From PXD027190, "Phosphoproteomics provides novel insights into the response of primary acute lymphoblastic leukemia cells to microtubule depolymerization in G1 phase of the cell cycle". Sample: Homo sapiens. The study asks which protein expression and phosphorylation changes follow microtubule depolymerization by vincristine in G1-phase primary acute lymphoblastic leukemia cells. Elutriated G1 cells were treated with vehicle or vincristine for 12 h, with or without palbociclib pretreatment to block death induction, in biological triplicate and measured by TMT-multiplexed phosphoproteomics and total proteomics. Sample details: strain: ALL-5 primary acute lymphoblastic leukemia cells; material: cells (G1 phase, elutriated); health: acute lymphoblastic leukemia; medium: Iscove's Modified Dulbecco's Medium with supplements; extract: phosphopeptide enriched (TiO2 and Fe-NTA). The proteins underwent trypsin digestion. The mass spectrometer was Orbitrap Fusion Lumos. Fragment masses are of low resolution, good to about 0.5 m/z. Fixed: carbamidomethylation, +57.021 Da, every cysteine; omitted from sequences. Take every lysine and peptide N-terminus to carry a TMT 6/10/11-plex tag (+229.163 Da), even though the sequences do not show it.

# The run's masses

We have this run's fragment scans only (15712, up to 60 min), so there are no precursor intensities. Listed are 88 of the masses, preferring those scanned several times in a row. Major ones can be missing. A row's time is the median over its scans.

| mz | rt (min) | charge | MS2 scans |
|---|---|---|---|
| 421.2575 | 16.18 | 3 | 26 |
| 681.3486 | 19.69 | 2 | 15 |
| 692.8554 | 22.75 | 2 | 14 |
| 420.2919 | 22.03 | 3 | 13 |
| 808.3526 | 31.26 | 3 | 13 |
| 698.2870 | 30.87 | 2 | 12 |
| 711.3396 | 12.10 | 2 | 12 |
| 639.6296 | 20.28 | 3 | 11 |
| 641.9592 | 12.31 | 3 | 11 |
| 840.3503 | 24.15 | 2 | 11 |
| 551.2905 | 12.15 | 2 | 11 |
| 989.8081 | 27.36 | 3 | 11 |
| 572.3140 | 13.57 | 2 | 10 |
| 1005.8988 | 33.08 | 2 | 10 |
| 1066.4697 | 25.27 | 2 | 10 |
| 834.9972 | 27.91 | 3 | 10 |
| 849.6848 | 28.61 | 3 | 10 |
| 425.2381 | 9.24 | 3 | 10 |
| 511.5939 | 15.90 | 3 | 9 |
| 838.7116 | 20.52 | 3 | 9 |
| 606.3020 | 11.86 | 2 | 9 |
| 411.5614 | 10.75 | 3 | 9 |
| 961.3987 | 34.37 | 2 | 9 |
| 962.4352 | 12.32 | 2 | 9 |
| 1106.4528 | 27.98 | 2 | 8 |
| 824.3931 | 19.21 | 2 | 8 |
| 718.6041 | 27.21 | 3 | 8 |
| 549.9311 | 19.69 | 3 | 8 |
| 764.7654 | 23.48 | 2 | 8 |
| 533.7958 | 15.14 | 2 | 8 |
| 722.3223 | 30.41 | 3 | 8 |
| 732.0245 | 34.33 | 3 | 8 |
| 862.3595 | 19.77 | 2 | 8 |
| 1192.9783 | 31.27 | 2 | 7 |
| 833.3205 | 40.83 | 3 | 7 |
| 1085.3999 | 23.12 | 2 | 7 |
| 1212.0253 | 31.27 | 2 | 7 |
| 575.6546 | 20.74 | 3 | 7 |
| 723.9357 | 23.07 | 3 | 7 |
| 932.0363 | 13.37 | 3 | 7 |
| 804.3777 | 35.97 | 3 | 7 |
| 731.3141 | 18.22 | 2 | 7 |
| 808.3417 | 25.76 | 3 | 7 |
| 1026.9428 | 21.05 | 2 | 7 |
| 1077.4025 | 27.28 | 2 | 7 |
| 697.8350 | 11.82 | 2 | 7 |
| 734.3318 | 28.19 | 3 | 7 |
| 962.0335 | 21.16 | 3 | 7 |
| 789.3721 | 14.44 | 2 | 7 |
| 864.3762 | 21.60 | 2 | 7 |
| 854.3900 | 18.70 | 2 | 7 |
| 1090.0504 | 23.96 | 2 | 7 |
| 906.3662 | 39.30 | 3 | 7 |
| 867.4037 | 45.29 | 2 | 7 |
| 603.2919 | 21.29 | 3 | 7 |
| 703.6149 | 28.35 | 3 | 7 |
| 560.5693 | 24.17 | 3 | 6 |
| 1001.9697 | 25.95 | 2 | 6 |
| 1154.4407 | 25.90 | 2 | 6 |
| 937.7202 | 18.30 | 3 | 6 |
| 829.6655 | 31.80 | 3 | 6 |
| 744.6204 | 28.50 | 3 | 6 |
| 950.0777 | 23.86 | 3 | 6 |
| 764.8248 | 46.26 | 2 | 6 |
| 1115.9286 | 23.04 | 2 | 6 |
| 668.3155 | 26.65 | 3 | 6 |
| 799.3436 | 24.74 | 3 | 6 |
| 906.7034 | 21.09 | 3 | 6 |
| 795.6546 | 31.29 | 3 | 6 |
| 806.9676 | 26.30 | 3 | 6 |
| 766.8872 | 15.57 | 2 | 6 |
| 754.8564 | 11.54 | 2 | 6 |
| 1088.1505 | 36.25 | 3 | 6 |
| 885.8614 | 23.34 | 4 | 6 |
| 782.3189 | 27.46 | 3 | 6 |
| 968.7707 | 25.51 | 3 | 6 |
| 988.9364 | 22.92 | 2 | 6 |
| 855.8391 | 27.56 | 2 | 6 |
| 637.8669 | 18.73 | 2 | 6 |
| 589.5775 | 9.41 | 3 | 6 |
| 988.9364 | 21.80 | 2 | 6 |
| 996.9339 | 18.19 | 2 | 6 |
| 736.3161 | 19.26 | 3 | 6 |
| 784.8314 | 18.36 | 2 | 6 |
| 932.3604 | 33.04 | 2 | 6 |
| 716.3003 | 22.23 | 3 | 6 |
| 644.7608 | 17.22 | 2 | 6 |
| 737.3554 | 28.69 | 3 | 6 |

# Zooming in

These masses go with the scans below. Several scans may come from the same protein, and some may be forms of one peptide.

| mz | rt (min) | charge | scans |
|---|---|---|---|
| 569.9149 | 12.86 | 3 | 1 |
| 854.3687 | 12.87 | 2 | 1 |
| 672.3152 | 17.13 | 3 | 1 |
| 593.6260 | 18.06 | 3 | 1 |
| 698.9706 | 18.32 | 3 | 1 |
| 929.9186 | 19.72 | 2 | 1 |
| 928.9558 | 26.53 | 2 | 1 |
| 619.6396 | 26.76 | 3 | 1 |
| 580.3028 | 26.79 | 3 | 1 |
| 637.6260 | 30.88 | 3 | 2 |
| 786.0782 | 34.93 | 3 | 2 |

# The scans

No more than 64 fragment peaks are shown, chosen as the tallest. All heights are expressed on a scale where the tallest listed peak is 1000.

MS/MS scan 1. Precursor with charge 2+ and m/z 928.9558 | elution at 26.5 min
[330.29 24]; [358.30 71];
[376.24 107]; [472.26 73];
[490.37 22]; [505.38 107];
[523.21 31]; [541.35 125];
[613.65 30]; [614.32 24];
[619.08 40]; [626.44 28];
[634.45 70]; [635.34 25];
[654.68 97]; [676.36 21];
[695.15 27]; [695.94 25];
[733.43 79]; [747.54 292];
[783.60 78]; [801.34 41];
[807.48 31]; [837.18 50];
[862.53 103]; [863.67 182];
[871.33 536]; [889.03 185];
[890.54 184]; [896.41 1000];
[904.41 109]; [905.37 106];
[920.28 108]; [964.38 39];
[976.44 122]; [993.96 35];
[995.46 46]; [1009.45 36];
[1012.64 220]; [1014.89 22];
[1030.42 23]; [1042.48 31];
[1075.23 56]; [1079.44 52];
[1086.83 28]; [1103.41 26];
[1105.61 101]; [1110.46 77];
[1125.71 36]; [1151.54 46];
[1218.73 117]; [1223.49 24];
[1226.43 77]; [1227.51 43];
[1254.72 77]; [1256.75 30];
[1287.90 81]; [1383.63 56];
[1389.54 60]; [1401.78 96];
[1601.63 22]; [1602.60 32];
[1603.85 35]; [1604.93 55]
Suggested sequence: QNS[Phospho]IENDIEEK
Confidence in the match: 99%
Close rivals: -
Peak identities:
* 330.29 = a1
* 376.24 = y1
* 472.26 = b2
* 505.38 = y2
* 541.35 = b3-98
* 634.45 = y3
* 635.34 = y3+i
* 747.54 = y4
* 783.60 = b5-98
* 862.53 = y5
* 920.28 = p-18^2
* 976.44 = y6
* 995.46 = b6
* 1012.64 = b7-98
* 1105.61 = y7
* 1110.46 = b7
* 1125.71 = b8-98
* 1218.73 = y8
* 1223.49 = b8
* 1254.72 = b9-98
* 1383.63 = b10-98
* 1401.78 = y10-98

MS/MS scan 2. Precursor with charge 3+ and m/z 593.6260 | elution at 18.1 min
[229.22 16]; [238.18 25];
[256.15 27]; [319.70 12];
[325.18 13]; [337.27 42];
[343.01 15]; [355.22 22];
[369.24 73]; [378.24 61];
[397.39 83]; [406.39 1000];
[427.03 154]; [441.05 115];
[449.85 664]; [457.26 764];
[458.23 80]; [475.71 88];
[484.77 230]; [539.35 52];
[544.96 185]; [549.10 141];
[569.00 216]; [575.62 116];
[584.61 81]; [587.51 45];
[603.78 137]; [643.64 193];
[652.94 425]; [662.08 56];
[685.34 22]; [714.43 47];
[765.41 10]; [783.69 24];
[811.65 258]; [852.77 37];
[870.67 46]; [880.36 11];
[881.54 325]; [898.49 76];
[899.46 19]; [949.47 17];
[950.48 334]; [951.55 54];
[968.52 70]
Suggested sequence: NSSS[Phospho]PVSPASVPGQR
Confidence in the match: 45%
Close rivals: NS[Phospho]SSPVSPASVPGQR - 25%; NSS[Phospho]SPVSPASVPGQR - 20%
The fragments leave the site open.
Peak identities, taking the likeliest candidate:
* 397.39 = y8-18^2
* 406.39 = y8^2
* 441.05 = y9-18^2
* 449.85 = y9^2
* 457.26 = y4
* 458.23 = y4+i
* 475.71 = b7-18^2
* 569.00 = b9^2
* 587.51 = b4-98
* 643.64 = y6
* 652.94 = b11-18^2
* 685.34 = b4
* 714.43 = y7
* 783.69 = b6-98
* 811.65 = y8
* 870.67 = b7-98
* 881.54 = b6
* 898.49 = y9
* 899.46 = y9+i
* 950.48 = b7-18
* 968.52 = b7

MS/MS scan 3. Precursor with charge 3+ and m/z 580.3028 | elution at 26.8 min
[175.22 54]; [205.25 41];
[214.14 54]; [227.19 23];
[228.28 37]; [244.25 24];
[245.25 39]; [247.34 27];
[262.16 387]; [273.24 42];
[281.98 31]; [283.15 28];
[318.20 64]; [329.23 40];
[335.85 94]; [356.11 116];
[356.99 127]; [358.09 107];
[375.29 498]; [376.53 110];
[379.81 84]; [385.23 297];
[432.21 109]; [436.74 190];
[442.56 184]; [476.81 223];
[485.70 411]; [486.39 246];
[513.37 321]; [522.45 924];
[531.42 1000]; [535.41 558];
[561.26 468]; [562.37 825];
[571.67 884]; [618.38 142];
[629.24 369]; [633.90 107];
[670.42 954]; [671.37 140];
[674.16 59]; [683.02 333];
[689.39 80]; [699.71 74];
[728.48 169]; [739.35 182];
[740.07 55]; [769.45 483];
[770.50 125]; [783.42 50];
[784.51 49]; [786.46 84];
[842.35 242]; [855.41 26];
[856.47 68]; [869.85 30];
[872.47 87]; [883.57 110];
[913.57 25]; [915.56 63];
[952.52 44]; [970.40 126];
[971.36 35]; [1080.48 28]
Suggested sequence: EVLVVNS[Phospho]QGEISR
Confidence in the match: 99%
Close rivals: -
Peak identities:
* 175.22 = y1
* 262.16 = y2
* 335.85 = b4^2
* 375.29 = y3
* 379.81 = y7-98^2
* 385.23 = b5^2
* 436.74 = y8-98^2
* 442.56 = b6^2
* 476.81 = b7-98^2 or y8-18^2
* 485.70 = y8^2
* 535.41 = y9^2
* 561.26 = y5
* 618.38 = b9^2
* 633.90 = b10-98^2
* 670.42 = b4
* 671.37 = b4+i
* 683.02 = b10^2
* 689.39 = y6
* 739.35 = b11^2
* 769.45 = b5
* 770.50 = b5+i
* 856.47 = y7
* 872.47 = y8-98
* 883.57 = b6
* 952.52 = b7-98
* 970.40 = y8
* 971.36 = y8+i

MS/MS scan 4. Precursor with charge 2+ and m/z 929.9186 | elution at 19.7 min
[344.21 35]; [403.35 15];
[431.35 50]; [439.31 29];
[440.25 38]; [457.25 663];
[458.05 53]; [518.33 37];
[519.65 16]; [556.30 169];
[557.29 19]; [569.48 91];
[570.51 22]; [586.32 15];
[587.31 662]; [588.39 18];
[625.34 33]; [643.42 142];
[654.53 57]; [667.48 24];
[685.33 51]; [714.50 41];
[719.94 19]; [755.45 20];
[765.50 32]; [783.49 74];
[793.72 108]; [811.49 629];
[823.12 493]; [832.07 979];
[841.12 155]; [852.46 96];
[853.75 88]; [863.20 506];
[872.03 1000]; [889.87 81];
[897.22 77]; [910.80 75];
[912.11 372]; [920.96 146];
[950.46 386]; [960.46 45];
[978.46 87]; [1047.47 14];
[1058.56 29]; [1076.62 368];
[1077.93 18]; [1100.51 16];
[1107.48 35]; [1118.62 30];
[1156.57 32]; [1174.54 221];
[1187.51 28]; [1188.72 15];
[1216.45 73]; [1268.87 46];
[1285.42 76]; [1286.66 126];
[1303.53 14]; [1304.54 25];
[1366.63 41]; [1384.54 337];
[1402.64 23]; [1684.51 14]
Suggested sequence: NSSS[Phospho]PVS[Phospho]PASVPGQR
Confidence in the match: 95%
Close rivals: -
Peak identities:
* 344.21 = b1
* 403.35 = a2
* 431.35 = b2
* 439.31 = y4-18
* 440.25 = y4-17
* 457.25 = y4
* 518.33 = b3
* 556.30 = y5
* 557.29 = y5+i
* 587.31 = b4-98
* 588.39 = b4-98+i
* 625.34 = y6-18
* 643.42 = y6
* 685.33 = b4
* 714.50 = y7
* 783.49 = b6-98
* 811.49 = y8
* 920.96 = p-18^2
* 950.46 = b7-98
* 960.46 = y9-18
* 978.46 = y9
* 1047.47 = b8-98
* 1076.62 = y11-98
* 1118.62 = b9-98
* 1156.57 = y11-18
* 1174.54 = y11
* 1216.45 = b9
* 1285.42 = b10-18
* 1303.53 = b10
* 1304.54 = b11-98
* 1384.54 = b11-18
* 1402.64 = b11

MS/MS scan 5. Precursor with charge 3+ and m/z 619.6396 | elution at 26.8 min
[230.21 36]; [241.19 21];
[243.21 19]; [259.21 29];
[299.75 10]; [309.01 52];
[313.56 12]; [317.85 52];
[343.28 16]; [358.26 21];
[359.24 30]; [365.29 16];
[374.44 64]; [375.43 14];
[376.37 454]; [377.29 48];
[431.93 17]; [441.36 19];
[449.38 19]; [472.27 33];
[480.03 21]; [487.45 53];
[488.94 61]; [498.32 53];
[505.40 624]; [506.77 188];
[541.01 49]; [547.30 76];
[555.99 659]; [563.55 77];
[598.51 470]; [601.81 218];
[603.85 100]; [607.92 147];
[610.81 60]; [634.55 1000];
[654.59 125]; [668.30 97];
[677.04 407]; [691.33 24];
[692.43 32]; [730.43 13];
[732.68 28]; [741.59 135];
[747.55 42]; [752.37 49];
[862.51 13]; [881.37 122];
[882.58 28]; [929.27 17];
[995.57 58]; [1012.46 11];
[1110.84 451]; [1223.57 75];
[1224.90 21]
The same neutral mass as scan 1, at another charge and at about the same time. Recurring here: scan 1's b6, b7, b8, y1, y2, y3, y4 and y5.
Suggested sequence: QNS[Phospho]IENDIEEK
Confidence in the match: 99%
Close rivals: -
Peak identities:
* 317.85 = y3^2
* 359.24 = y1-17
* 374.44 = y4^2
* 376.37 = y1
* 377.29 = y1+i
* 472.27 = b2
* 480.03 = y6-18^2
* 487.45 = y2-18
* 488.94 = y6^2
* 498.32 = b6^2
* 505.40 = y2
* 506.77 = b7-98^2
* 555.99 = b7^2
* 563.55 = b8-98^2
* 634.55 = y3
* 654.59 = b4-98
* 677.04 = b9^2
* 692.43 = b10-98^2
* 741.59 = b10^2 or y10-18^2
* 747.55 = y4
* 752.37 = b4
* 862.51 = y5
* 881.37 = b5
* 995.57 = b6
* 1012.46 = b7-98
* 1110.84 = b7
* 1223.57 = b8

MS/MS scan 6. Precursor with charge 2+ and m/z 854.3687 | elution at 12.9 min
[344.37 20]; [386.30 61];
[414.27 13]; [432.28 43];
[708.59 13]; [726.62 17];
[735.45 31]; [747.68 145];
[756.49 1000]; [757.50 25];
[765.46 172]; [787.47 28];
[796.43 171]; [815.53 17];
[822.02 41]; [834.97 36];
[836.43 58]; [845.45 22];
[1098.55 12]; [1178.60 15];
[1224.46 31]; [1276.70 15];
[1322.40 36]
Suggested sequence: RPGSVS[Phospho]S[Phospho]TDQER
Confidence in the match: 35%
Close rivals: RPGS[Phospho]VS[Phospho]STDQER - 30%; RPGS[Phospho]VSS[Phospho]TDQER - 15%
The fragments leave the site open.
Peak identities, taking the likeliest candidate:
* 386.30 = b1
* 414.27 = y3-18
* 432.28 = y3
* 708.59 = b5-18
* 726.62 = b5
* 845.45 = p-18^2
* 1178.60 = b9-98
* 1224.46 = y11-98
* 1276.70 = b9
* 1322.40 = y11

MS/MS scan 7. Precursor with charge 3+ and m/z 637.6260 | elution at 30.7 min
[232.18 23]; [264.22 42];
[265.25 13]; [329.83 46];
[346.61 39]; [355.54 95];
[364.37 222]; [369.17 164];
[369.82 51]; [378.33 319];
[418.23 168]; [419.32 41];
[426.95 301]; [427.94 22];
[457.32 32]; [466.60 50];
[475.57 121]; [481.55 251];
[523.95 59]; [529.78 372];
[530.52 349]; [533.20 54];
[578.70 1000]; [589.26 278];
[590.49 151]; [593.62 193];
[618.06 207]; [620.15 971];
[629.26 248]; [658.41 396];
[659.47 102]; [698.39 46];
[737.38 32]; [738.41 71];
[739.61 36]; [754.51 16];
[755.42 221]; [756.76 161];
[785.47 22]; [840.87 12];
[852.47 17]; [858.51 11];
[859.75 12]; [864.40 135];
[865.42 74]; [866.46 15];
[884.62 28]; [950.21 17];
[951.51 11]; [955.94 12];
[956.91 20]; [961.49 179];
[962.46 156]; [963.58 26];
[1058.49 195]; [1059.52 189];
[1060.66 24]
Suggested sequence: S[Phospho]GTNSPPPPFSDWGR
Confidence in the match: 55%
Close rivals: SGT[Phospho]NSPPPPFSDWGR - 20%; SGTNS[Phospho]PPPPFSDWGR - 20%
The fragments leave the site open.
Peak identities, taking the likeliest candidate:
* 232.18 = y2
* 369.17 = a1
* 418.23 = y3
* 419.32 = y3+i
* 426.95 = b7-98^2
* 457.32 = b3-98
* 475.57 = b7^2 or b8-98^2
* 481.55 = y8^2
* 523.95 = b9-98^2
* 529.78 = y9^2
* 533.20 = y4
* 578.70 = y10^2
* 620.15 = y5
* 658.41 = b5-98
* 659.47 = b5-98+i
* 698.39 = b12-98^2
* 755.42 = b6-98
* 852.47 = b7-98
* 864.40 = y7
* 865.42 = y7+i
* 961.49 = y8
* 1058.49 = y9

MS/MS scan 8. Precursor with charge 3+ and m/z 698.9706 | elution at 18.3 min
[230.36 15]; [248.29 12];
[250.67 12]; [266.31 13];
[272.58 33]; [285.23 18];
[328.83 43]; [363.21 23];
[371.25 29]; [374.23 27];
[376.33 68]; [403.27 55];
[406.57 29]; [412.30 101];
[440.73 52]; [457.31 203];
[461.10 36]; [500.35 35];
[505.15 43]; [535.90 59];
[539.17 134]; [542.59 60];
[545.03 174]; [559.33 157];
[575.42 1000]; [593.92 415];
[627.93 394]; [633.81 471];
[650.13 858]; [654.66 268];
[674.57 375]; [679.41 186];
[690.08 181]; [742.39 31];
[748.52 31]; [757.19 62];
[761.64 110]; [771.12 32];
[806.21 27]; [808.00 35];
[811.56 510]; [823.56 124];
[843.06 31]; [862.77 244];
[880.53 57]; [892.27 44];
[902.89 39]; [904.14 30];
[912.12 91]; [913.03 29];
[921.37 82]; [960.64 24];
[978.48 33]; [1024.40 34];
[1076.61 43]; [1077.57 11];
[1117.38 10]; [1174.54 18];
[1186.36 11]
Compared with scan 4, this peptide measures about 236.07 Da heavier. The peaks in common include that scan's y4, y8, y9 and y11. Shifted by that mass: scan 4's b4 to 921.37 (b5 here).
Suggested sequence: RNS[Phospho]SS[Phospho]PVS[Phospho]PASVPGQR
Confidence in the match: 70%
Close rivals: RNSS[Phospho]S[Phospho]PVS[Phospho]PASVPGQR - 20%; RNS[Phospho]S[Phospho]SPVS[Phospho]PASVPGQR - 10%
The fragments leave the site open.
Peak identities, taking the likeliest candidate:
* 328.83 = b4-98^2
* 406.57 = y8^2
* 412.30 = b5-98^2
* 440.73 = y9-98^2
* 457.31 = y4
* 500.35 = b2
* 539.17 = y10^2 or y11-98^2
* 559.33 = b7^2
* 593.92 = b8-98^2
* 633.81 = b8-18^2
* 771.12 = b12-98^2
* 811.56 = y8
* 823.56 = b5-98
* 880.53 = y9-98
* 912.12 = b15-98^2
* 921.37 = b5
* 978.48 = y9
* 1076.61 = y11-98
* 1174.54 = y11

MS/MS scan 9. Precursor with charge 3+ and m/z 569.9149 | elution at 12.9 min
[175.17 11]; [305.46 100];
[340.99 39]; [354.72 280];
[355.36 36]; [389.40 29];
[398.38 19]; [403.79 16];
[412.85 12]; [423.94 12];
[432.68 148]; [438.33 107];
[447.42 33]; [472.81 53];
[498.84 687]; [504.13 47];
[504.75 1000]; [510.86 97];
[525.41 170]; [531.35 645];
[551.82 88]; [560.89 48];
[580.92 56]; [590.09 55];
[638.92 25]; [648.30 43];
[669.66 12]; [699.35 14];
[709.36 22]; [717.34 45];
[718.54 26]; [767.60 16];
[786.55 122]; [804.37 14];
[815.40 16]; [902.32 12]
Suggested sequence: RPGS[Phospho]VSS[Phospho]TDQER
Confidence in the match: 80%
Close rivals: RPGS[Phospho]VS[Phospho]STDQER - 10%; RPGS[Phospho]VSST[Phospho]DQER - 5%
The fragments leave the site open.
Peak identities, taking the likeliest candidate:
* 305.46 = b4-98^2
* 438.33 = b6-18^2
* 447.42 = b6^2
* 590.09 = b9-98^2
* 638.92 = b9^2
* 648.30 = y5
* 717.34 = y6-98
* 804.37 = y7-98
* 902.32 = y7

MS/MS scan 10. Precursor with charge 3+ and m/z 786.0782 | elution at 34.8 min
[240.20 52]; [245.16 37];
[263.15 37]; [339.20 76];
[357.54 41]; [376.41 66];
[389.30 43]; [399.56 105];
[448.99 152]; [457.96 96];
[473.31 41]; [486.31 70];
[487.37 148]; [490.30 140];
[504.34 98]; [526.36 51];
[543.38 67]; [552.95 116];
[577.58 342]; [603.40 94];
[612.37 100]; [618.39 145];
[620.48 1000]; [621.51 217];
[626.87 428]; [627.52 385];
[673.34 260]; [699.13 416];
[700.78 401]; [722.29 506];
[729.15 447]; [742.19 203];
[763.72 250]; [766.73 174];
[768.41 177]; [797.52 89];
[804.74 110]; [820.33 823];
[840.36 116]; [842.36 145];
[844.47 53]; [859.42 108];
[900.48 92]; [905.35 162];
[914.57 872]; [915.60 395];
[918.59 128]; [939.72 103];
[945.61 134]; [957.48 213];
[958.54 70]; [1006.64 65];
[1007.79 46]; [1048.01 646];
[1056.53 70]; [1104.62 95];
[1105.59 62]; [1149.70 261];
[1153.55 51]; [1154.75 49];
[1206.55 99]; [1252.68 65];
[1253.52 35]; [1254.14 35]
Suggested sequence: LEQQSVPAAVFGS[Phospho]LKED
Confidence in the match: 99%
Close rivals: -
Peak identities:
* 245.16 = y2-18
* 263.15 = y2
* 457.96 = b6^2
* 552.95 = y7^2
* 577.58 = b9^2
* 603.40 = y3-17
* 620.48 = y3
* 621.51 = y3+i
* 626.87 = b10^2
* 673.34 = y10^2
* 700.78 = b11^2
* 722.29 = y11^2
* 729.15 = b12^2
* 763.72 = b13-98^2
* 797.52 = b5-18
* 820.33 = b14-98^2
* 859.42 = y6-98
* 900.48 = y5
* 914.57 = b6
* 915.60 = b6+i
* 957.48 = y6
* 1006.64 = y7-98
* 1048.01 = b15^2
* 1104.62 = y7
* 1153.55 = b9
* 1252.68 = b10
* 1253.52 = b10+i

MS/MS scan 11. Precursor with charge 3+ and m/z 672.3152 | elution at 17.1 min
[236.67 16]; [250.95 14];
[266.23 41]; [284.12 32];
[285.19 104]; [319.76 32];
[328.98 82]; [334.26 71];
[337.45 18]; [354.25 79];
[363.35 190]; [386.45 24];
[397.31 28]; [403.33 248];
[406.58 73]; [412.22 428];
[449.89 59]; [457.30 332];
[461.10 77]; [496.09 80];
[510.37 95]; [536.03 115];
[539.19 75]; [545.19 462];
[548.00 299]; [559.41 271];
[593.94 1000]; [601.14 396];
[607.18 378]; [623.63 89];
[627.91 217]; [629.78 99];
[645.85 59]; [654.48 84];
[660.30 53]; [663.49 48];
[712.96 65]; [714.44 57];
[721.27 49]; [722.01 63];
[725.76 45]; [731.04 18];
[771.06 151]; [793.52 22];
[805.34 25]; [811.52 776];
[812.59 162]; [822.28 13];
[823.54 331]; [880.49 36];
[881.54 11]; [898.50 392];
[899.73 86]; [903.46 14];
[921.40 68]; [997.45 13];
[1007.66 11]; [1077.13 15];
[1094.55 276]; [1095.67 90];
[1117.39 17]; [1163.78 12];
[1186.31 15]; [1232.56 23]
Relative to scan 4, this peptide measures about 156.10 Da heavier. Shared peaks include that scan's y4, y7 and y8.
Suggested sequence: RNS[Phospho]SS[Phospho]PVSPASVPGQR
Confidence in the match: 90%
Close rivals: -
Peak identities:
* 285.19 = y2-18 or b3-98^2
* 328.98 = b4-98^2
* 334.26 = b3^2
* 386.45 = b1
* 397.31 = y8-18^2
* 406.58 = y8^2
* 412.22 = b5-98^2
* 449.89 = y9^2
* 457.30 = y4
* 548.00 = y11^2
* 559.41 = b7^2
* 593.94 = b8-18^2
* 714.44 = y7
* 771.06 = b12-18^2
* 793.52 = y8-18
* 811.52 = y8
* 812.59 = y8+i
* 823.54 = b5-98
* 880.49 = y9-18
* 881.54 = y9-18+i
* 898.50 = y9
* 921.40 = b5
* 1094.55 = y11
* 1095.67 = y11+i
* 1163.78 = y12-98

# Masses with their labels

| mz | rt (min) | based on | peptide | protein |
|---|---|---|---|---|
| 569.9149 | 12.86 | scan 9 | RPGS[Phospho]VSS[Phospho]TDQER (site uncertain) | IRF2BPL |
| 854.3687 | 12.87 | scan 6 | RPGSVS[Phospho]S[Phospho]TDQER (only a guess) | IRF2BPL, if the peptide is right |
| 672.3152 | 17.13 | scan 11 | RNS[Phospho]SS[Phospho]PVSPASVPGQR | IRF2BPL |
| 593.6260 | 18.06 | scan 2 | NSSS[Phospho]PVSPASVPGQR (site uncertain) | IRF2BPL |
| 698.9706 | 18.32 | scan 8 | RNS[Phospho]SS[Phospho]PVS[Phospho]PASVPGQR (site uncertain) | IRF2BPL |
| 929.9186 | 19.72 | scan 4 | NSSS[Phospho]PVS[Phospho]PASVPGQR | IRF2BPL |
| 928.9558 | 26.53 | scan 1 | QNS[Phospho]IENDIEEK | BPTF |
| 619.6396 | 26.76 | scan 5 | QNS[Phospho]IENDIEEK | BPTF |
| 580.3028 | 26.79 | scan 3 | EVLVVNS[Phospho]QGEISR | BPTF |
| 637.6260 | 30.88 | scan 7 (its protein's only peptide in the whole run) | S[Phospho]GTNSPPPPFSDWGR (site uncertain) | FBXO4 (rests on one peptide) |
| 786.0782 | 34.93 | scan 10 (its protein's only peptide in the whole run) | LEQQSVPAAVFGS[Phospho]LKED | XAB2 (rests on one peptide) |

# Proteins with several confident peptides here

- Scans 1, 3 and 5: 2 peptides of Nucleosome-remodeling factor subunit BPTF (BPTF, Q12830). These scans cover residues 811-823 and 1308-1318 of its 3046 residues.
- Scans 2, 4, 8, 9 and 11: 3 peptides of Probable E3 ubiquitin-protein ligase IRF2BPL (IRF2BPL, Q9H1B7). These scans cover residues 331-342 and 655-670 of its 796 residues. Scan 6 may belong here too.